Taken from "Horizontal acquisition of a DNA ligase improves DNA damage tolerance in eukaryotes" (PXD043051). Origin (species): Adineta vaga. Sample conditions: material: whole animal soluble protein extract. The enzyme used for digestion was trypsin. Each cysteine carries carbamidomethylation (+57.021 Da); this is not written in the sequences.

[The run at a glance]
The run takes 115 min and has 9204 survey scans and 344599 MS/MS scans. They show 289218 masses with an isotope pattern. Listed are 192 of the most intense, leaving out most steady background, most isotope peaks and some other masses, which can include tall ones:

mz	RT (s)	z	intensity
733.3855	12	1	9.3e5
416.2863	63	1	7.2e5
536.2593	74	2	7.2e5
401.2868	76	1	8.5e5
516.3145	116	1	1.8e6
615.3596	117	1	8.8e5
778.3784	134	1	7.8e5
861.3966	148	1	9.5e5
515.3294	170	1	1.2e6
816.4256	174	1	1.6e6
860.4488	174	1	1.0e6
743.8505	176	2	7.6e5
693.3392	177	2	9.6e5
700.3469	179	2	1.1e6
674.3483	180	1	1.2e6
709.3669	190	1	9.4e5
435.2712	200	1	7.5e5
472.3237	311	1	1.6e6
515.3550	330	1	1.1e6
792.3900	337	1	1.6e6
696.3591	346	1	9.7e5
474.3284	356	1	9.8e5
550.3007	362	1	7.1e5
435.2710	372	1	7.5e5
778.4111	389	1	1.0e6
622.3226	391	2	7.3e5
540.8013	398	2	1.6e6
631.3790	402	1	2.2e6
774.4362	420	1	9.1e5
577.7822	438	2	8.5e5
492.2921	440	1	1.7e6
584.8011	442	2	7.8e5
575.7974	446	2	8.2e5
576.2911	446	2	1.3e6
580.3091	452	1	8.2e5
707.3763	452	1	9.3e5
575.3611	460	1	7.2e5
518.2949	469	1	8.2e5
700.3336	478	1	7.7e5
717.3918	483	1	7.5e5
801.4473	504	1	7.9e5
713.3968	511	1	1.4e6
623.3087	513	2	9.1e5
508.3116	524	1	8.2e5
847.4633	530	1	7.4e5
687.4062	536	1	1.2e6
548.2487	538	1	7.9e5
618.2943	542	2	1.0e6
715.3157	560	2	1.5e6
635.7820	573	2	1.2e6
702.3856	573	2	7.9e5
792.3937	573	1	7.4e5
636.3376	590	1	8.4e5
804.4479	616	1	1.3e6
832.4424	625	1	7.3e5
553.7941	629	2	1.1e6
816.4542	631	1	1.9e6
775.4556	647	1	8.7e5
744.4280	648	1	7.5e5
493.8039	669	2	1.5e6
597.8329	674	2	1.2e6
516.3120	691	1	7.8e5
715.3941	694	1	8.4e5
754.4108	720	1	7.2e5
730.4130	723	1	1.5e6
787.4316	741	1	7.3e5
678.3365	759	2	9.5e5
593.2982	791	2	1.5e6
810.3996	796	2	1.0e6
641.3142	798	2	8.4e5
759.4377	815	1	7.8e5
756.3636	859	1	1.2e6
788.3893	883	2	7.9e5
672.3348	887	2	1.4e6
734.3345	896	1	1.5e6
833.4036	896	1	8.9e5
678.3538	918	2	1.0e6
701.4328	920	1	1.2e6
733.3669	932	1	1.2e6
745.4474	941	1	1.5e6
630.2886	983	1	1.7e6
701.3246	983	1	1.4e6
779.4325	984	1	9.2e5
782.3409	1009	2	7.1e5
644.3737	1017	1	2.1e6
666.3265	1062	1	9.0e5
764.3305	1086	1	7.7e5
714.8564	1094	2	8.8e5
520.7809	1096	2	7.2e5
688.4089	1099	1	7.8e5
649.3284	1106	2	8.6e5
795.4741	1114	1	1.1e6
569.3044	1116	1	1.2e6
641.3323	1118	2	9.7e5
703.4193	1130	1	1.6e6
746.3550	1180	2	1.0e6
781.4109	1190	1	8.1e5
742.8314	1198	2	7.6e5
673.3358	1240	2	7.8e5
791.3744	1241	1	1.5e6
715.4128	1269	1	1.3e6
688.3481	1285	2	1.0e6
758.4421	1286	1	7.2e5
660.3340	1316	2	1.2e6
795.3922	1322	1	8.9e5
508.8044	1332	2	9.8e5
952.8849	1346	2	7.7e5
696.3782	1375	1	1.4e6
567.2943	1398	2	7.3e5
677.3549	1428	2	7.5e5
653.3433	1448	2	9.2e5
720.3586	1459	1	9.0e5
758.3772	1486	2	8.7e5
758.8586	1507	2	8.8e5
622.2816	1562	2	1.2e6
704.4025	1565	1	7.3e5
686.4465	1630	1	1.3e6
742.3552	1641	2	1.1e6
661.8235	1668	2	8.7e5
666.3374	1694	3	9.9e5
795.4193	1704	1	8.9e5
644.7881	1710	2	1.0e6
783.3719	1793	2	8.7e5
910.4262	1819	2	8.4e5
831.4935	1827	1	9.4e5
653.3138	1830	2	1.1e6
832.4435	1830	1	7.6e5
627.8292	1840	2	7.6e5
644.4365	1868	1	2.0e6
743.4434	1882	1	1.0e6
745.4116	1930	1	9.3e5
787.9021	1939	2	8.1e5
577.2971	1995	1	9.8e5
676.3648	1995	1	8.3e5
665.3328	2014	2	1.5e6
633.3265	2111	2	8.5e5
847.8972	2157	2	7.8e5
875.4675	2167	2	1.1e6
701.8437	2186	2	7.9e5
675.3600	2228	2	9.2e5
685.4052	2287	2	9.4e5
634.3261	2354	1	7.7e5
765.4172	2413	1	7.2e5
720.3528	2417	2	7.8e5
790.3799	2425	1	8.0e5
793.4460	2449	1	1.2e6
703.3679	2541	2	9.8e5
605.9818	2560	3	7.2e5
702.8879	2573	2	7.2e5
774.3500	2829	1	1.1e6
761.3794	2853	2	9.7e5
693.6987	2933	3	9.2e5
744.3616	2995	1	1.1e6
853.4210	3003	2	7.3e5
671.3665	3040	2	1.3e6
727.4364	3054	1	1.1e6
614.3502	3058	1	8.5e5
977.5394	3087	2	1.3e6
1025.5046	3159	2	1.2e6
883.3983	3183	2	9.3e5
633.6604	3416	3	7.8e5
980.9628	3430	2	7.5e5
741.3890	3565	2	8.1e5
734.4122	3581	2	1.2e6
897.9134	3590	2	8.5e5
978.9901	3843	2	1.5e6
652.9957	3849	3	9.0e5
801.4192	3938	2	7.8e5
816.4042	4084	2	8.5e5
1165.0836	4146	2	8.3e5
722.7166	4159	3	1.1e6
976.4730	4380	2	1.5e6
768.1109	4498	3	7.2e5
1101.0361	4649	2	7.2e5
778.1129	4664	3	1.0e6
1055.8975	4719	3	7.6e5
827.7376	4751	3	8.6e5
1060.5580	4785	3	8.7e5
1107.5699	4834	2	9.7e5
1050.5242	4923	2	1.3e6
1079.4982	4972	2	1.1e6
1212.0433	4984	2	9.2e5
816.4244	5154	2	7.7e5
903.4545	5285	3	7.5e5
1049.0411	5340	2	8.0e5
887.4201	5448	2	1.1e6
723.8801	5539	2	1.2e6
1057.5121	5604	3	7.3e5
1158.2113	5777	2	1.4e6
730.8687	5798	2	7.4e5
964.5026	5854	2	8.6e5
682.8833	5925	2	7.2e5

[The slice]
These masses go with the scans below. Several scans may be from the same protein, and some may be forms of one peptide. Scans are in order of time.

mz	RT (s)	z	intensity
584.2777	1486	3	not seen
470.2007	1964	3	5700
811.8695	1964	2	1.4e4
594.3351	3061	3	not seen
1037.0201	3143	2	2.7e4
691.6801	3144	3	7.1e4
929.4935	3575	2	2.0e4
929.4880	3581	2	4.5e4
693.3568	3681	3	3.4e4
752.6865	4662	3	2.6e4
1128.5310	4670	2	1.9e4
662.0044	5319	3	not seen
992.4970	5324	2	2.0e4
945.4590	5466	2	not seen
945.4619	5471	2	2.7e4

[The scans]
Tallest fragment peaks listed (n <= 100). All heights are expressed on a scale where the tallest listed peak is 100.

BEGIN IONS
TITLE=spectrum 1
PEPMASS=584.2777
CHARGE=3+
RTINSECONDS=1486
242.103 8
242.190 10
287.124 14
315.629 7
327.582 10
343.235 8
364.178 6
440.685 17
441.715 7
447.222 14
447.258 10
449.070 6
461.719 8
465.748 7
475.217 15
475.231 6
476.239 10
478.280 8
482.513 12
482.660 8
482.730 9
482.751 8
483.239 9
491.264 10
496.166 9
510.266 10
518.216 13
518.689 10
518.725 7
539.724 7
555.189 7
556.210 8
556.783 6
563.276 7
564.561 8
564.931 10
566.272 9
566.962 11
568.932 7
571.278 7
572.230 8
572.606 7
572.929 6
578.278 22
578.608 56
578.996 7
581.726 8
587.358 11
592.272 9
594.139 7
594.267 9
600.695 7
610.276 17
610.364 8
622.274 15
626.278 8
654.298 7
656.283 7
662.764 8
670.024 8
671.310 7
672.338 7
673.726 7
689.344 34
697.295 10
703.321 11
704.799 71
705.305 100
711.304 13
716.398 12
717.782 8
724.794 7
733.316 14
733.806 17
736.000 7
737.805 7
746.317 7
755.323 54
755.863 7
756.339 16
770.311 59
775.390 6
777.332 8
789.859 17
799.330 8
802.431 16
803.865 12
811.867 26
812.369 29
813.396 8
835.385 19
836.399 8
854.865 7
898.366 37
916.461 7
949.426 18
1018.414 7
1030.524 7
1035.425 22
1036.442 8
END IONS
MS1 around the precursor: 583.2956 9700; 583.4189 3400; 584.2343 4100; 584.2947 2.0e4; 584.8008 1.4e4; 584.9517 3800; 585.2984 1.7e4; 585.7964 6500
Explained peaks: {"705.31": "y10^2 isotope", "704.80": "y10^2", "770.31": "y5", "578.61": "precursor-NH3^3", "755.32": "y11^2", "898.37": "y6", "812.37": "y12^2 isotope", "811.87": "y12^2", "1035.43": "y7", "578.28": "precursor-H2O^3", "610.28": "y4", "475.22": "internal TPFE", "518.22": "y7^2", "716.40": "b6", "587.36": "b5", "242.19": "b2", "491.26": "b8^2", "482.75": "b8-NH3^2", "343.24": "b3", "746.32": "y11-H2O^2", "571.28": "b9^2"}
Peptide call: KITPFEHQCFCQR
Probability correct: 0.99

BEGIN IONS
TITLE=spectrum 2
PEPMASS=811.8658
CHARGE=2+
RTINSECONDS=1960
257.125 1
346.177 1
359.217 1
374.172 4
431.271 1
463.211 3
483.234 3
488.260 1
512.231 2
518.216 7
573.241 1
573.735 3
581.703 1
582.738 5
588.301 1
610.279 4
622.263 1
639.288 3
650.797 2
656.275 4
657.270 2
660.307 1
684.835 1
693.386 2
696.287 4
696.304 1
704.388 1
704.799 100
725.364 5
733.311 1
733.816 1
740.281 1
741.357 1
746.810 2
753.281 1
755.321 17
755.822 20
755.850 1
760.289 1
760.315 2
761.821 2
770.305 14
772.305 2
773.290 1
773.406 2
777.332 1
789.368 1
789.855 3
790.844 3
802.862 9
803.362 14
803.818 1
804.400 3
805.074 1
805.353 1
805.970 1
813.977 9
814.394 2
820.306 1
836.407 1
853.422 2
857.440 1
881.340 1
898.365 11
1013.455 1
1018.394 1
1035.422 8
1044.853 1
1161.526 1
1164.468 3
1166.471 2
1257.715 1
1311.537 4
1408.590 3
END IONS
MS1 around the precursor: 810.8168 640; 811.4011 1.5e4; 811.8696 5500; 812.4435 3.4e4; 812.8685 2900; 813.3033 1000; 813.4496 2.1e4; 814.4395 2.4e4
Relative to scan 1, this peptide measures about 128.09 Da lighter. The peaks in common include that scan's y4, y5, y6, y7, y7^2, y10^2 and y11^2. Moved by the same mass: that scan's b6 to 588.30 (b5 here).
Explained peaks: {"704.80": "y10^2", "755.82": "y11^2 isotope", "755.32": "y11^2", "803.36": "precursor-NH3^2", "770.31": "y5", "898.37": "y6", "802.86": "precursor-H2O^2", "1035.42": "y7", "518.22": "y7^2", "582.74": "y8^2", "725.36": "b6", "374.17": "internal PFE", "1311.54": "y9", "610.28": "y4", "696.29": "y10-NH3^2", "656.28": "y9^2", "1164.47": "y8", "463.21": "y3", "639.29": "internal PFEHQ", "1408.59": "y10", "573.74": "y8-H2O^2", "853.42": "b7", "746.81": "y11-NH3^2", "1013.46": "b8", "753.28": "y5-NH3", "836.41": "b7-NH3", "1018.39": "y7-NH3", "881.34": "y6-NH3", "346.18": "internal TPF", "588.30": "b5"}
Peptide call: ITPFEHQCFCQR
Probability correct: 0.99

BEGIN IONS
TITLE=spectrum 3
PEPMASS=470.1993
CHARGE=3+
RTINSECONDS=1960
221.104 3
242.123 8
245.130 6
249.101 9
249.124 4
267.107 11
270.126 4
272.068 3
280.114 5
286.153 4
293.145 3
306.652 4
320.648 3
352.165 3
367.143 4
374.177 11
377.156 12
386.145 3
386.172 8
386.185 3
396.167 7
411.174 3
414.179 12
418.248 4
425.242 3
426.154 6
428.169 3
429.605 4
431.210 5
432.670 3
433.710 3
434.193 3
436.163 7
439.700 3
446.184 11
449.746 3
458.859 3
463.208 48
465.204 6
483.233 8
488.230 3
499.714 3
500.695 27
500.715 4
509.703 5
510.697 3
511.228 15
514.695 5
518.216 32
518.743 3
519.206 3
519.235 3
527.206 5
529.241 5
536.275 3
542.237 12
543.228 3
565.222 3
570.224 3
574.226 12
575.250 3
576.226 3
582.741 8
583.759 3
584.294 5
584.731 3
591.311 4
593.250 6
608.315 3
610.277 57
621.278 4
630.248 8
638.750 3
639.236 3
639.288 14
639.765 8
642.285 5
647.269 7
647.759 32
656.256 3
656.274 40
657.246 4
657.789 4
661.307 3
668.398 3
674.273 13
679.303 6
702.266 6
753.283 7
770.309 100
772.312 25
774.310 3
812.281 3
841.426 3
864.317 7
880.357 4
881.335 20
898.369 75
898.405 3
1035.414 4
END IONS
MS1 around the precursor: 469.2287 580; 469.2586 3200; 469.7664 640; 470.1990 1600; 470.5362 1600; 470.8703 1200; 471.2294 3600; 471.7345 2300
Against scan 2, the neutral mass is about 214.14 Da lighter. The two peak together, so the shorter may have broken off the longer in the ion source. Shared peaks include that scan's y3, y4, y5, y6, y7, y7^2, y8^2 and y9^2. Moved by the same mass: scan 2's b6 to 511.23 (b4 here), b7 to 639.29 (b5 here).
Explained peaks: {"770.31": "y5", "898.37": "y6", "610.28": "y4", "463.21": "y3", "656.27": "y9^2", "647.76": "y9-NH3^2", "518.22": "y7^2", "881.34": "y6-NH3", "511.23": "b4", "639.29": "b5", "542.24": "internal FEHQ", "414.18": "internal FEH", "574.23": "y8-NH3^2", "446.18": "y3-NH3", "374.18": "b3", "267.11": "internal EH", "249.10": "internal EH-H2O", "483.23": "a4", "582.74": "y8^2", "753.28": "y5-NH3", "396.17": "internal FEH-H2O", "647.27": "y9-H2O^2", "436.16": "internal QCF", "245.13": "b2", "426.15": "internal HQC", "593.25": "y4-NH3", "509.70": "y7-NH3^2", "1035.41": "y7", "286.15": "y2-NH3", "621.28": "b5-H2O"}
Peptide call: PFEHQCFCQR
Probability correct: 0.99

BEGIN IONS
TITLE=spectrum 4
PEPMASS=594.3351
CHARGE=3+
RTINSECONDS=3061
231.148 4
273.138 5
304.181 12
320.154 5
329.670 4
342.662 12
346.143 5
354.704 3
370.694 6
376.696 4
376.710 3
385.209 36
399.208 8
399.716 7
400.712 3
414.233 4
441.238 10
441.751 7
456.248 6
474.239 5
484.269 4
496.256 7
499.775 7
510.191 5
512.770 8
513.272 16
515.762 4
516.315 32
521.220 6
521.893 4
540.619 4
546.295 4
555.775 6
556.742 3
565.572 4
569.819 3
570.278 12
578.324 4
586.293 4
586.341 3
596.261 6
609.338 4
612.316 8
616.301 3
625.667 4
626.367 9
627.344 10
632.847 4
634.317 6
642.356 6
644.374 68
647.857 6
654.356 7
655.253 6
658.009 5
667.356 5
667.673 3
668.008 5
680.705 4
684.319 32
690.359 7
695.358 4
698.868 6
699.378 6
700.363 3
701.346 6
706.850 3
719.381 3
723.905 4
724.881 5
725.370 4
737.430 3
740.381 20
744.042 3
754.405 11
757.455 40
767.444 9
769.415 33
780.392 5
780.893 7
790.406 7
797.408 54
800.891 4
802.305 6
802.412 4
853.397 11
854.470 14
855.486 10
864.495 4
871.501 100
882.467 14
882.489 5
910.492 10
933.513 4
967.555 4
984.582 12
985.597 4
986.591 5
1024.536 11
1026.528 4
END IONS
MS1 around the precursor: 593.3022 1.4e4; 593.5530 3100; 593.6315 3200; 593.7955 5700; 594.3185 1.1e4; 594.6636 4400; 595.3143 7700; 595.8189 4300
Explained peaks: {"871.50": "y7", "644.37": "y5", "797.41": "b6", "757.46": "y6", "769.42": "a6", "684.32": "b5", "516.32": "y4", "854.47": "y7-NH3", "570.28": "b4", "342.66": "b5^2", "304.18": "b2", "984.58": "y8", "1024.54": "b8", "910.49": "b7", "627.34": "y5-NH3", "441.24": "b3", "626.37": "y5-H2O", "399.21": "b6^2", "512.77": "b8^2", "780.39": "b6-NH3", "967.56": "y8-NH3"}
Peptide call: FRHENIINIQEVIR
Probability correct: 0.99

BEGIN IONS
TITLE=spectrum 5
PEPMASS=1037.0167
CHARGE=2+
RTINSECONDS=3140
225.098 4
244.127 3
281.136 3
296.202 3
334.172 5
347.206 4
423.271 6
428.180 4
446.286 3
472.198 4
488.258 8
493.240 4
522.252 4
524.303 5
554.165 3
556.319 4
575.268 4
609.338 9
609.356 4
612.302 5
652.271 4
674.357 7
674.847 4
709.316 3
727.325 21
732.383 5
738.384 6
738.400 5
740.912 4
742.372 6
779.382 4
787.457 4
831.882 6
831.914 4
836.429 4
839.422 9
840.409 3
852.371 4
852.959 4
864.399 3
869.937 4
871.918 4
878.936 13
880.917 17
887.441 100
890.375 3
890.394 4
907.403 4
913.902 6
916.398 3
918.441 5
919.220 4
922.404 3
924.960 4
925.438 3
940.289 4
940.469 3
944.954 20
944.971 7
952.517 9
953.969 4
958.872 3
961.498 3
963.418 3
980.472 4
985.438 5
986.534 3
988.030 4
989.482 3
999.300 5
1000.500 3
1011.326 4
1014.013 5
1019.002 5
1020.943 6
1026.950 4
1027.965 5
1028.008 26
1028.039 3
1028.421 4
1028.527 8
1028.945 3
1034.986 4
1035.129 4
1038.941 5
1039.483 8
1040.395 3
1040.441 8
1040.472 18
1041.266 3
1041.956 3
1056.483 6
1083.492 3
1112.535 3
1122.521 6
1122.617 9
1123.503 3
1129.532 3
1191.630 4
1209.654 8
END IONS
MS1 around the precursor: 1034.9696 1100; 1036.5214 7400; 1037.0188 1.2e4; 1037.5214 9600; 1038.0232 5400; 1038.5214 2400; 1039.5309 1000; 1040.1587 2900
Explained peaks: {"887.44": "y16^2", "1028.01": "precursor-H2O^2", "727.33": "b7", "944.95": "y17^2", "878.94": "y16-NH3^2", "952.52": "y8", "839.42": "y7", "1122.62": "y10", "609.34": "y5", "1209.65": "y11", "738.38": "y6", "612.30": "b6", "524.30": "y9-H2O^2", "225.10": "internal HS", "347.21": "y3", "1191.63": "y11-H2O", "428.18": "internal DPNT", "493.24": "b5-H2O", "652.27": "internal PNTDHS", "980.47": "y18^2", "709.32": "b7-H2O", "864.40": "b8"}
Peptide call: IADPNTDHSGLLTEYVATR
Probability correct: 0.99

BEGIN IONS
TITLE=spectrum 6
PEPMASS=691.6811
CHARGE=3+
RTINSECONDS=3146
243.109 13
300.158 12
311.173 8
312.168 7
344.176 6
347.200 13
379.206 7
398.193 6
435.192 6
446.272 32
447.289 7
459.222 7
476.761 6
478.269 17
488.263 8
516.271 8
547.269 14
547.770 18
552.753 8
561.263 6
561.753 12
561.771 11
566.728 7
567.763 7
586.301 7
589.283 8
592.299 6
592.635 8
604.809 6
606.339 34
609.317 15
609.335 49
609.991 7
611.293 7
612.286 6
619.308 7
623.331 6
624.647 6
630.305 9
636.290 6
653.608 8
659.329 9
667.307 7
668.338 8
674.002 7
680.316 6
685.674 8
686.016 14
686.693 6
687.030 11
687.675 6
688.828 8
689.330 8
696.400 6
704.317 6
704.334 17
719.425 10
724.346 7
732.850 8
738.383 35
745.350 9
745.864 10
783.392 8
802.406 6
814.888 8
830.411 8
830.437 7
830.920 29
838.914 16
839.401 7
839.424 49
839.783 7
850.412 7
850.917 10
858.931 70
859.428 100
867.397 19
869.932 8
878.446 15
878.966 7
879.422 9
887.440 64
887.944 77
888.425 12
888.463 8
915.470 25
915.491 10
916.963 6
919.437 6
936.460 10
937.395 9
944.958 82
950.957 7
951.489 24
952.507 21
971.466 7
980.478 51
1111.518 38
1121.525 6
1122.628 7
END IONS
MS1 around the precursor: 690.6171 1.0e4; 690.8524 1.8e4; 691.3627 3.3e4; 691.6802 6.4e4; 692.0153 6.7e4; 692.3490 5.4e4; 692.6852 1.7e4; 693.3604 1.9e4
The same neutral mass as scan 5, at another charge and at about the same time. Shared peaks include that scan's y5, y6, y7, y8, y10, y16^2, y17^2 and y18^2.
Explained peaks: {"944.96": "y17^2", "887.94": "y16^2 isotope", "887.44": "y16^2", "980.48": "y18^2", "839.42": "y7", "609.34": "y5", "738.38": "y6", "446.27": "y4", "952.51": "y8", "838.91": "y15^2", "878.45": "y16-H2O^2", "686.02": "precursor-NH3^3", "347.20": "y3", "300.16": "b3", "936.46": "y17-NH3^2", "659.33": "b13-H2O^2", "630.31": "y17^3", "830.41": "y15-NH3^2", "685.67": "precursor-H2O^3", "668.34": "b13^2", "552.75": "b11-NH3^2", "732.85": "b14^2", "971.47": "y18-H2O^2", "724.35": "b14-NH3^2", "1122.63": "y10", "561.26": "b11^2", "1121.53": "b11", "476.76": "y8^2", "592.30": "y5-NH3"}
Peptide call: IADPNTDHSGLLTEYVATR
Probability correct: 0.99

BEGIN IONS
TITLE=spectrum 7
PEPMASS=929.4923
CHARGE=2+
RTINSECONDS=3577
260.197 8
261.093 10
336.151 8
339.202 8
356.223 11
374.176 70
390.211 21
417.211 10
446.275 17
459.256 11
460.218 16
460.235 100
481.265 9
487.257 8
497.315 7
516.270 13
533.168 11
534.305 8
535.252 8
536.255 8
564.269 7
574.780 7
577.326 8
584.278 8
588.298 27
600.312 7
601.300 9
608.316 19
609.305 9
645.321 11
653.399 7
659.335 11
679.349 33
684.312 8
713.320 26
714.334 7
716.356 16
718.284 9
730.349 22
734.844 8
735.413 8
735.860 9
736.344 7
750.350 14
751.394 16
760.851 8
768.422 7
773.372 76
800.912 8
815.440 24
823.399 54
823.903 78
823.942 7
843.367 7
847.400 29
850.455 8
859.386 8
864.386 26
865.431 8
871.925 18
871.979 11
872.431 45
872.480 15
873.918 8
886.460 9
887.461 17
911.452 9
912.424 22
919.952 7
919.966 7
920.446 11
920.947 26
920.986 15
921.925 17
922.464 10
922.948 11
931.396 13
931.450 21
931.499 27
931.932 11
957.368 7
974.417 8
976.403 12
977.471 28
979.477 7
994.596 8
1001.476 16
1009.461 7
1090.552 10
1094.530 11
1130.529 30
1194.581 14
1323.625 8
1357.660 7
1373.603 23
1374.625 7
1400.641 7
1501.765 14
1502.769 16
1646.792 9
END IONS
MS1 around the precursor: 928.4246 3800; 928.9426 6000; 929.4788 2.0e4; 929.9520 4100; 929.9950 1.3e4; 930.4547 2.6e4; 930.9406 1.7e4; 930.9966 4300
Explained peaks: {"977.47": "y8", "864.39": "y7", "815.44": "y14^2", "1502.77": "y13 isotope", "751.39": "y13^2", "920.99": "precursor-NH3^2", "872.48": "y15^2 isotope", "750.35": "y6", "1501.77": "y13", "871.98": "y15^2", "659.34": "y11^2", "1090.55": "y9", "260.20": "y2", "339.20": "b3-H2O", "994.60": "b9", "535.25": "y4", "768.42": "b7"}
Peptide call: DLKPSNLLLNTNCDLK
Probability correct: 0.90
Further peaks fit a co-eluting peptide: FVSTVETDEGIAFANTR, charge 2, m/z 928.96; its peaks: y3 390.21, y5 608.32, y6 679.35, y11 1194.58, y12 1323.63

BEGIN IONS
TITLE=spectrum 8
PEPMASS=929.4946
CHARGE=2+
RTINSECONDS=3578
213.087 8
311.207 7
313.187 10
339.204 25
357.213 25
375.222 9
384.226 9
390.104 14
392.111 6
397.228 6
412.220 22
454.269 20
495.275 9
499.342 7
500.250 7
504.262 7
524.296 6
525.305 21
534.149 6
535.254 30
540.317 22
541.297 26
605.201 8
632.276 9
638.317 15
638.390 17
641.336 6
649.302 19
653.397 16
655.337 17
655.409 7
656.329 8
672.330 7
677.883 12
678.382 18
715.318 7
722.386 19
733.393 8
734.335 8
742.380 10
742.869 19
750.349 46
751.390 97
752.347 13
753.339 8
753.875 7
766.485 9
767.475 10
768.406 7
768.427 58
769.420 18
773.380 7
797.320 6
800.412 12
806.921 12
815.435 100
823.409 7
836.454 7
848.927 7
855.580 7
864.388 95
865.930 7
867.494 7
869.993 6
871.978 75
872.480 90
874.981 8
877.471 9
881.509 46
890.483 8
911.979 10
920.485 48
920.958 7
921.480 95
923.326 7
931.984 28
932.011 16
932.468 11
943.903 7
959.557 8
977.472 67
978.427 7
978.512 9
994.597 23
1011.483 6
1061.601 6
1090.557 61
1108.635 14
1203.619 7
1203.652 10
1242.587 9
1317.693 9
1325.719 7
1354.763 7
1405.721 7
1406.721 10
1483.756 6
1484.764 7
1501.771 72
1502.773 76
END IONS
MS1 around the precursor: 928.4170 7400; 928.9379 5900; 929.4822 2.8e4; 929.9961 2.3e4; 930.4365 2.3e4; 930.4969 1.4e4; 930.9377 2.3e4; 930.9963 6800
The same precursor as scan 7 and at about the same time. Recurring here: that scan's y6, y7, y8, y9, y13, y13^2, y14^2 and y15^2.
Explained peaks: {"815.44": "y14^2", "751.39": "y13^2", "864.39": "y7", "872.48": "y15^2 isotope", "1502.77": "y13 isotope", "871.98": "y15^2", "1501.77": "y13", "977.47": "y8", "1090.56": "y9", "768.43": "b7", "920.49": "precursor-H2O^2", "750.35": "y6", "881.51": "b8", "535.25": "y4", "541.30": "b5", "339.20": "b3-H2O", "357.21": "b3", "994.60": "b9", "412.22": "internal PSNL", "525.31": "internal PSNLL", "454.27": "b4", "742.87": "y13-NH3^2", "649.30": "y5", "638.39": "internal PSNLLL", "655.34": "b6", "638.32": "b6-NH3", "1108.64": "b10", "806.92": "y14-NH3^2", "1203.65": "y10", "742.38": "b13^2", "313.19": "internal KPS", "632.28": "y5-NH3", "375.22": "y3", "1317.69": "y11", "1484.76": "b13 isotope", "1483.76": "b13"}
Peptide call: DLKPSNLLLNTNCDLK
Probability correct: 0.99

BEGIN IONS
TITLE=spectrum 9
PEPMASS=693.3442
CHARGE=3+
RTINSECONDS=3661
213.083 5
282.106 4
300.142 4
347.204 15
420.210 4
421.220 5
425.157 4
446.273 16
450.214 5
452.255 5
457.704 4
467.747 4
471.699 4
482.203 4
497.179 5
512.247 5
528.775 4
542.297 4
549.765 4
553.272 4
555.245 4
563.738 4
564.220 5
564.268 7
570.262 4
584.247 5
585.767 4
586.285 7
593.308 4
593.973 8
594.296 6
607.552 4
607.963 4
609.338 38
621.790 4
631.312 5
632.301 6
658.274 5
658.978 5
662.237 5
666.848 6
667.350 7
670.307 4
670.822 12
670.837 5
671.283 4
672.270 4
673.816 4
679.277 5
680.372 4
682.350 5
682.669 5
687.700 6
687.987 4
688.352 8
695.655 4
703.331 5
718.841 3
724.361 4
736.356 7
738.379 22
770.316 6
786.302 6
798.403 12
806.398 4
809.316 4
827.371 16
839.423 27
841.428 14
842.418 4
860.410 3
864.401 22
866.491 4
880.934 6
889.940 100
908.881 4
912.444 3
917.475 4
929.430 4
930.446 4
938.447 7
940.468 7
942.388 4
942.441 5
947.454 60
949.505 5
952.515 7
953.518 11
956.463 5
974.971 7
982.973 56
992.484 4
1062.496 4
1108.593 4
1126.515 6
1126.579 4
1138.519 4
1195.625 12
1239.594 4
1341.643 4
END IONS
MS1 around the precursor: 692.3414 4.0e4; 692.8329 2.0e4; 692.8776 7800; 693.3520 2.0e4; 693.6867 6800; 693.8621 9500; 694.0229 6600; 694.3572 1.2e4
Explained peaks: {"889.94": "y16^2", "947.45": "y17^2", "982.97": "y18^2", "609.34": "y5", "839.42": "y7", "738.38": "y6", "446.27": "y4", "347.20": "y3", "841.43": "y15^2", "670.82": "b13^2", "1195.63": "y11", "667.35": "y12^2 isotope", "952.52": "y8", "938.45": "y17-H2O^2", "666.85": "y12^2", "880.93": "y16-H2O^2", "1126.52": "b11", "631.31": "b6", "584.25": "internal PSFDH", "1239.59": "b12", "724.36": "y13^2", "671.28": "internal PSFDHS", "467.75": "y8-H2O^2", "1108.59": "y10", "420.21": "y7^2"}
Peptide call: IADPSFDHSGVLTEYVATR
Probability correct: 0.99

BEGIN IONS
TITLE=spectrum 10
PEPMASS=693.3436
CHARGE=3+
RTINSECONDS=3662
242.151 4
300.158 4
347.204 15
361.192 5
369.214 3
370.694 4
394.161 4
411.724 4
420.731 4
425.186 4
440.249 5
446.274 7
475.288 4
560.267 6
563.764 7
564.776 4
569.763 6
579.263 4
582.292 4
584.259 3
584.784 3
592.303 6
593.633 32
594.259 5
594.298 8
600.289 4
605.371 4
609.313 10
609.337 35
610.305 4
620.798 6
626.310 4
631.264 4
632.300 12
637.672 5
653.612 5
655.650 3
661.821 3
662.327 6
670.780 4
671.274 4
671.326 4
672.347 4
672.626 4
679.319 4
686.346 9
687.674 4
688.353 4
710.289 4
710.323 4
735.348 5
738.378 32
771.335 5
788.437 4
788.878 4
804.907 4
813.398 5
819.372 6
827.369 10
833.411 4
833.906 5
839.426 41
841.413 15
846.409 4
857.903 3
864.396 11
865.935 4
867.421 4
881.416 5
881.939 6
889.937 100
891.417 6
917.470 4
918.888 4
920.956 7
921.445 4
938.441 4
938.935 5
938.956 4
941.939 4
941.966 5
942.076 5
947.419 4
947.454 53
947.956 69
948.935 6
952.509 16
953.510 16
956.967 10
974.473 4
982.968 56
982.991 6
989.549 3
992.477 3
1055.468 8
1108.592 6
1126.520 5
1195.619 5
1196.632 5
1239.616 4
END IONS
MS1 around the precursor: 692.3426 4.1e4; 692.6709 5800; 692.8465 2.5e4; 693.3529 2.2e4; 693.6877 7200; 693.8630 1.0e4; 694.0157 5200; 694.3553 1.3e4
The same precursor as scan 9 and at about the same time. Recurring here: that scan's y7, y8, y10, y11, y15^2, y16^2, y17^2 and y18^2.
Explained peaks: {"889.94": "y16^2", "947.96": "y17^2 isotope", "982.97": "y18^2", "947.45": "y17^2", "839.43": "y7", "609.34": "y5", "738.38": "y6", "593.63": "y16^3", "953.51": "y8 isotope", "952.51": "y8", "841.41": "y15^2", "347.20": "y3", "446.27": "y4", "563.76": "b11^2", "592.30": "y5-NH3", "1108.59": "y10", "735.35": "b14^2", "1196.63": "y11 isotope", "1126.52": "b11", "881.42": "y16-NH3^2", "1195.62": "y11", "938.94": "y17-NH3^2", "687.67": "precursor-NH3^3", "671.27": "internal PSFDHS", "394.16": "internal TEY", "788.88": "y14-H2O^2", "300.16": "b3", "974.47": "y18-NH3^2", "1239.62": "b12", "938.44": "y17-H2O^2", "655.65": "y18^3", "661.82": "b13-H2O^2"}
Peptide call: IADPSFDHSGVLTEYVATR
Probability correct: 0.99

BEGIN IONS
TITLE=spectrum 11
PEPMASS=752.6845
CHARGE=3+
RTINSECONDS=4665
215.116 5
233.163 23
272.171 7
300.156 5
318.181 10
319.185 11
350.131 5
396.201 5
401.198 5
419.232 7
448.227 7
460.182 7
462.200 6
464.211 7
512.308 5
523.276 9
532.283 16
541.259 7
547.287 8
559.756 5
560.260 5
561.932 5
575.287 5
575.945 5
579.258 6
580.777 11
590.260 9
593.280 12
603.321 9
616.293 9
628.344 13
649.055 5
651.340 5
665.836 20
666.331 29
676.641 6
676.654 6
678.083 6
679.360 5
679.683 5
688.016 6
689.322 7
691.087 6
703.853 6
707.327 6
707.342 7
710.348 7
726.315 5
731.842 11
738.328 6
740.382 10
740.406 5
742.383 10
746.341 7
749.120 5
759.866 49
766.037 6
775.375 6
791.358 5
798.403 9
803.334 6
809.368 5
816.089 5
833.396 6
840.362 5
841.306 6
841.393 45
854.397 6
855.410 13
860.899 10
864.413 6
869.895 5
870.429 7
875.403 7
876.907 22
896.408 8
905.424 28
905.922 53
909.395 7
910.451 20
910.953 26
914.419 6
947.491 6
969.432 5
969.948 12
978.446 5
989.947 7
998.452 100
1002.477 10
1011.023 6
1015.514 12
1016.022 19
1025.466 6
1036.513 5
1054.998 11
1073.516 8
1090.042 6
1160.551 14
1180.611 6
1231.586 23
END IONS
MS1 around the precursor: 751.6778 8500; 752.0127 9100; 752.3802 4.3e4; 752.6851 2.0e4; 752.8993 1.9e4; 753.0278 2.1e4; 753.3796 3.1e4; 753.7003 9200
Explained peaks: {"998.45": "y19^2", "905.92": "y17^2 isotope", "759.87": "y14^2", "841.39": "y15^2", "905.42": "y17^2", "233.16": "a2", "1231.59": "y11", "876.91": "y16^2", "665.84": "y12^2", "532.28": "y4", "1160.55": "y10", "855.41": "y7", "969.95": "y18^2", "580.78": "y10^2", "1055.00": "y20^2", "318.18": "b3", "1002.48": "y8", "740.38": "y6", "603.32": "y5", "616.29": "y11^2", "547.29": "a6", "896.41": "y17-H2O^2", "1073.52": "y9", "989.95": "y19-NH3^2", "1025.47": "b10", "300.16": "internal IGE", "575.29": "b6"}
Peptide call: FIGEGAYGMVASAFDHATQQR
Probability correct: 0.99

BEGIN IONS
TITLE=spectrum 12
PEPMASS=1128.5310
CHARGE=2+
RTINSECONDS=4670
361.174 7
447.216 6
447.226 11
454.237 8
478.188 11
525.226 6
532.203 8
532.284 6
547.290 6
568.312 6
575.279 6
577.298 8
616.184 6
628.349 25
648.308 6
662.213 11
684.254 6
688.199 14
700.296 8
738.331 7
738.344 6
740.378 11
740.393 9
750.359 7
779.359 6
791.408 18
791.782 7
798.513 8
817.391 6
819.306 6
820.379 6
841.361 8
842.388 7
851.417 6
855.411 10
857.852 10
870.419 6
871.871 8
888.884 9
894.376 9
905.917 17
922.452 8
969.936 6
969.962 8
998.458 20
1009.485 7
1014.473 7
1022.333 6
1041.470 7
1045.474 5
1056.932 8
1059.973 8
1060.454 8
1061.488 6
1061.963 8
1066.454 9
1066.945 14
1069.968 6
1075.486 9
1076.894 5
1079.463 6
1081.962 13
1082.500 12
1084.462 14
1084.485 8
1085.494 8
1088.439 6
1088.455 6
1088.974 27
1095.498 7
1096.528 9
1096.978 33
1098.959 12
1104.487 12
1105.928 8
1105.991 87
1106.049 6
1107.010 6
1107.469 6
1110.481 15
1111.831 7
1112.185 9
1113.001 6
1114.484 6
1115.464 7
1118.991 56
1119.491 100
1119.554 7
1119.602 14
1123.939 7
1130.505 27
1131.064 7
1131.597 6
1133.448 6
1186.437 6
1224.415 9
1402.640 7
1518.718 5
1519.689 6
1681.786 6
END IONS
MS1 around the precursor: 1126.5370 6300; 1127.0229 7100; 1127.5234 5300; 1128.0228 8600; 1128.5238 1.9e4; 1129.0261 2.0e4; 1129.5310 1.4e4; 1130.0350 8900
Same neutral mass as scan 11, in a different charge state and at about the same time. Shared peaks include that scan's b6, y4, y6, y7, y18^2 and y19^2.
Explained peaks: {"998.46": "y19^2", "447.23": "b4", "740.38": "y6", "855.41": "y7", "1096.53": "b11", "1041.47": "b20^2", "1681.79": "y15", "532.28": "y4", "547.29": "a6", "738.34": "b7", "575.28": "b6", "969.94": "y18^2", "1518.72": "y14"}
Peptide call: FIGEGAYGMVASAFDHATQQR
Probability correct: 0.90

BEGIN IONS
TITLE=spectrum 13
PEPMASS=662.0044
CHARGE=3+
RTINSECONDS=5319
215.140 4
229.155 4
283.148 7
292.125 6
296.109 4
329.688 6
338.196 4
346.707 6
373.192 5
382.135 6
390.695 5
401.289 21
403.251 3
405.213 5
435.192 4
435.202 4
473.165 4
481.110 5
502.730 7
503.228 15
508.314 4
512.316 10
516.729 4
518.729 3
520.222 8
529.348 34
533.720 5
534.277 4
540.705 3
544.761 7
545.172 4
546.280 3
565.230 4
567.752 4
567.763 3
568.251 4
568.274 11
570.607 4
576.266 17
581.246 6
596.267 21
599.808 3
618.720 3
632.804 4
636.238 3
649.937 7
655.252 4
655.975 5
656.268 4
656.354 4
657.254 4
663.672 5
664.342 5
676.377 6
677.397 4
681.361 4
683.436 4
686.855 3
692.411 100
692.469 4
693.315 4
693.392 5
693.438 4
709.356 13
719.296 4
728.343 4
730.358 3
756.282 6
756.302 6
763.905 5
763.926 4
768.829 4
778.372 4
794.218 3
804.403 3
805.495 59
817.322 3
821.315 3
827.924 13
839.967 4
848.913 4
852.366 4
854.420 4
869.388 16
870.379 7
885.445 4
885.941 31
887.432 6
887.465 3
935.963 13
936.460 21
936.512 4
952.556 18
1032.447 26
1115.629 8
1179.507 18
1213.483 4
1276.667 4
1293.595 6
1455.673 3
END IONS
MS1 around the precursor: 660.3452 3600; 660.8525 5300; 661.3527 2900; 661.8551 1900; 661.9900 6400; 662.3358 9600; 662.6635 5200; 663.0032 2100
Explained peaks: {"692.41": "y5", "805.50": "y6", "529.35": "y4", "1032.45": "b8", "936.46": "y14^2 isotope", "596.27": "b5", "401.29": "y3", "1179.51": "b9", "952.56": "y7", "869.39": "b7", "935.96": "y14^2", "709.36": "b6", "827.92": "y12^2", "568.27": "a5", "512.32": "y4-NH3", "1115.63": "y8", "581.25": "b9-H2O^2", "382.14": "internal DEH", "346.71": "y5^2", "405.21": "internal LYQ", "885.45": "y13^2", "215.14": "b2", "681.36": "a6", "435.19": "b7^2", "728.34": "b11^2", "848.91": "b13^2", "338.20": "y5-NH3^2", "516.73": "b8^2", "403.25": "y6^2", "1455.67": "b11"}
Peptide call: LTDEHICYFLYQILR
Probability correct: 0.99

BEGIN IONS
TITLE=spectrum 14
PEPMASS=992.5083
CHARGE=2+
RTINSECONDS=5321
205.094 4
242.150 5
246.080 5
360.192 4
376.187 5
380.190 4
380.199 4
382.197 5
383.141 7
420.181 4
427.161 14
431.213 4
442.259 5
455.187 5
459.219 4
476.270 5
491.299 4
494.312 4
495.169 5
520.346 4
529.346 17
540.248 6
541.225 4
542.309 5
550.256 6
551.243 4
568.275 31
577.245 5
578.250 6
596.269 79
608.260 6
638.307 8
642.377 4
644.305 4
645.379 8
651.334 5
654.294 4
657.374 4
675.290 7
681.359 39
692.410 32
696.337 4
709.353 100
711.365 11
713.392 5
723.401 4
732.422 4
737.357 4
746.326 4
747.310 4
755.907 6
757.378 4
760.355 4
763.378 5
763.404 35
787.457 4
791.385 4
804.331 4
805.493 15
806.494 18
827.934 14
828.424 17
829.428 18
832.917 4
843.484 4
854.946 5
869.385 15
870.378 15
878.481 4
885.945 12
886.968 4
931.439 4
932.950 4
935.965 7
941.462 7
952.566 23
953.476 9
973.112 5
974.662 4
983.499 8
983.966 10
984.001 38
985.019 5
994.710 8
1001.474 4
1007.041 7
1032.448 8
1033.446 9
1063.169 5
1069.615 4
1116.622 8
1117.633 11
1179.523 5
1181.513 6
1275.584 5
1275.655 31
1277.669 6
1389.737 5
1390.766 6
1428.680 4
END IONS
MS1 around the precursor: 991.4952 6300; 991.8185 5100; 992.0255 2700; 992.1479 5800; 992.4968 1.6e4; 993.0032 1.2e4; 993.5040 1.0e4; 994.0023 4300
The same neutral mass as scan 13, at another charge and at about the same time. Recurring here: that scan's b8, b9, y4, y5, y6, y7, y12^2 and y14^2.
Explained peaks: {"709.35": "b6", "596.27": "b5", "681.36": "a6", "984.00": "precursor-NH3^2", "763.40": "y11^2", "692.41": "y5", "568.28": "a5", "1275.66": "y9", "952.57": "y7", "529.35": "y4", "805.49": "y6", "869.39": "b7", "827.93": "y12^2", "1033.45": "b8 isotope", "1032.45": "b8", "983.50": "precursor-H2O^2", "935.97": "y14^2", "242.15": "internal QI", "1179.52": "b9"}
Peptide call: LTDEHICYFLYQILR
Probability correct: 0.99

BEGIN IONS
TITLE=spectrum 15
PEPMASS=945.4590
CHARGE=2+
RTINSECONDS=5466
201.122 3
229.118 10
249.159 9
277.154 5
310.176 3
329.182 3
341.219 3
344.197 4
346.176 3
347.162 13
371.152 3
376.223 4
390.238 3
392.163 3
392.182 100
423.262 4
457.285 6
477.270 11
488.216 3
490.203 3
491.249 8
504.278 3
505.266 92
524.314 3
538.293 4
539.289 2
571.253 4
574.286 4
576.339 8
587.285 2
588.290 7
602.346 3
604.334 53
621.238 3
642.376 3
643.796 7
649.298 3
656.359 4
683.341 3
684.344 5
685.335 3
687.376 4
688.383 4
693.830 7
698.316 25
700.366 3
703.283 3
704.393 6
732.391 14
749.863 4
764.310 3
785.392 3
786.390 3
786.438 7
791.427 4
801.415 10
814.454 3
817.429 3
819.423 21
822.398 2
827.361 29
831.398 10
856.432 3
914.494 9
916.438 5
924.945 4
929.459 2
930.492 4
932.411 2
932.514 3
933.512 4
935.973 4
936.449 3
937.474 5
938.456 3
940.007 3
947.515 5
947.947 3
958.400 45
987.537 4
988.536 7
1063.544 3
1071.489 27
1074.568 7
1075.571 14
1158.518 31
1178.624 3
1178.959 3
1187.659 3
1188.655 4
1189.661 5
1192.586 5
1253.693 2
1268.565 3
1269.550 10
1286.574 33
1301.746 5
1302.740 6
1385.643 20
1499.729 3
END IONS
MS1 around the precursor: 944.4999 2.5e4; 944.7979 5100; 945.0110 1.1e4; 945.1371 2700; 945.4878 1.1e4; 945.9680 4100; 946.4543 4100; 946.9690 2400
Explained peaks: {"392.18": "b3", "505.27": "b4", "604.33": "b5", "958.40": "y7", "1286.57": "y10", "1158.52": "y9", "827.36": "y6", "1071.49": "y8", "698.32": "y5", "819.42": "b7", "1385.64": "y11", "732.39": "b6", "477.27": "a4", "229.12": "b2", "801.42": "b7-H2O", "831.40": "y13^2", "1269.55": "y10-NH3", "914.49": "b8-H2O", "249.16": "internal IY-CO", "576.34": "a5", "643.80": "y10^2", "704.39": "a6", "277.15": "internal IY", "1192.59": "b10", "571.25": "y9-NH3^2", "749.86": "y12^2", "376.22": "internal YIV", "791.43": "a7", "423.26": "y3", "538.29": "y4", "1268.57": "y10-H2O", "1063.54": "b9", "310.18": "y2", "932.51": "b8", "390.24": "internal IYI", "329.18": "internal QSL", "341.22": "internal IVQ", "201.12": "a2", "936.45": "precursor-H2O^2", "822.40": "y13-H2O^2"}
Peptide call: DIYIVQSLMECDLYK
Probability correct: 0.99

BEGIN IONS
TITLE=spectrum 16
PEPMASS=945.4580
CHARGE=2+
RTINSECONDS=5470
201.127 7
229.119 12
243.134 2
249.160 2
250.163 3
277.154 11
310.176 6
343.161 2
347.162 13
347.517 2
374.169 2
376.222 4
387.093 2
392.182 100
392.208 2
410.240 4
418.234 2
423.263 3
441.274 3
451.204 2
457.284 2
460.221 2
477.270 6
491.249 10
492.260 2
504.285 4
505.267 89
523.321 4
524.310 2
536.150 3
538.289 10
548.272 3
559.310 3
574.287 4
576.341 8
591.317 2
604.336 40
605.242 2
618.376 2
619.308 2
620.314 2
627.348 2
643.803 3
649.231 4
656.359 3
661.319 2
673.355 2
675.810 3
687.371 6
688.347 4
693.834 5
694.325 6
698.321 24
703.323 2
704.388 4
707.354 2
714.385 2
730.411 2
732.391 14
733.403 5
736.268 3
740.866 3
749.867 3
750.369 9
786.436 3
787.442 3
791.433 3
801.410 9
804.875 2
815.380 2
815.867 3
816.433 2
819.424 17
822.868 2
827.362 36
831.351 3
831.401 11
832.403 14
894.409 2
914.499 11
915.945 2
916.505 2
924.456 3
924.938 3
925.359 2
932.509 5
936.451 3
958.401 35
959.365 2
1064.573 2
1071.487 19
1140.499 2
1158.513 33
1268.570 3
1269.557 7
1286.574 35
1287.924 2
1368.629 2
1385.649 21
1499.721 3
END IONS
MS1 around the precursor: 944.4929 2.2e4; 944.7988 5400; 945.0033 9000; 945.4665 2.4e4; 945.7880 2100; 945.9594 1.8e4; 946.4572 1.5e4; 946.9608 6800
Same precursor as scan 15 and at about the same time. Recurring here: that scan's y6, y7, y8, y9, y10, y11, y12^2 and y13^2.
Explained peaks: {"392.18": "b3", "505.27": "b4", "604.34": "b5", "827.36": "y6", "1286.57": "y10", "958.40": "y7", "1158.51": "y9", "698.32": "y5", "1385.65": "y11", "1071.49": "y8", "819.42": "b7", "732.39": "b6", "229.12": "b2", "831.40": "y13^2", "914.50": "b8-H2O", "277.15": "internal IY", "538.29": "y4", "801.41": "b7-H2O", "576.34": "a5", "1269.56": "y10-NH3", "201.13": "a2", "477.27": "a4", "310.18": "y2", "932.51": "b8", "376.22": "internal YIV", "504.29": "internal YIVQ", "536.15": "internal MECD", "740.87": "y12-H2O^2", "936.45": "precursor-H2O^2", "791.43": "a7", "749.87": "y12^2", "1268.57": "y10-H2O", "423.26": "y3", "1140.50": "y9-H2O", "374.17": "b3-H2O", "249.16": "internal IY-CO", "1368.63": "y11-NH3", "714.39": "b6-H2O", "460.22": "internal QSLM"}
Peptide call: DIYIVQSLMECDLYK
Probability correct: 0.99

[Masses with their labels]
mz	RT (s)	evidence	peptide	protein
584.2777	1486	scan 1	KITPFEHQCFCQR	Mitogen-activated protein kinase (A0A814CV44)
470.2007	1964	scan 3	PFEHQCFCQR	Mitogen-activated protein kinase (A0A814CV44)
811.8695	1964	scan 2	ITPFEHQCFCQR	Mitogen-activated protein kinase (A0A814CV44)
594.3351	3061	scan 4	FRHENIINIQEVIR	Mitogen-activated protein kinase (A0A814CV44)
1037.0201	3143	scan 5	IADPNTDHSGLLTEYVATR	a variant or close relative of Mitogen-activated protein kinase (A0A814CV44)
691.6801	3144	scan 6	IADPNTDHSGLLTEYVATR	a variant or close relative of Mitogen-activated protein kinase (A0A814CV44)
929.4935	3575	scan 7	DLKPSNLLLNTNCDLK	Mitogen-activated protein kinase (A0A814CV44)
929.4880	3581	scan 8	DLKPSNLLLNTNCDLK	Mitogen-activated protein kinase (A0A814CV44)
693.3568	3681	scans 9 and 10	IADPSFDHSGVLTEYVATR	a variant or close relative of Mitogen-activated protein kinase (A0A814CV44)
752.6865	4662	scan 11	FIGEGAYGMVASAFDHATQQR	a variant or close relative of Mitogen-activated protein kinase (A0A814CV44)
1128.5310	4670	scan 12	FIGEGAYGMVASAFDHATQQR	a variant or close relative of Mitogen-activated protein kinase (A0A814CV44)
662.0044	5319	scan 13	LTDEHICYFLYQILR	a variant or close relative of Mitogen-activated protein kinase (A0A814CV44)
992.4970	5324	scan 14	LTDEHICYFLYQILR	a variant or close relative of Mitogen-activated protein kinase (A0A814CV44)
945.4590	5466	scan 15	DIYIVQSLMECDLYK	a variant or close relative of Mitogen-activated protein kinase (A0A814CV44)
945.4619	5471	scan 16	DIYIVQSLMECDLYK	a variant or close relative of Mitogen-activated protein kinase (A0A814CV44)

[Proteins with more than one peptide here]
- Scans 1, 2, 3, 4, 5, 6, 7, 8, 9, 10, 11, 12, 13, 14, 15 and 16: 10 peptides of Mitogen-activated protein kinase (EDS130_LOCUS12262, A0A814CV44, Adineta ricciae) or of its close relatives.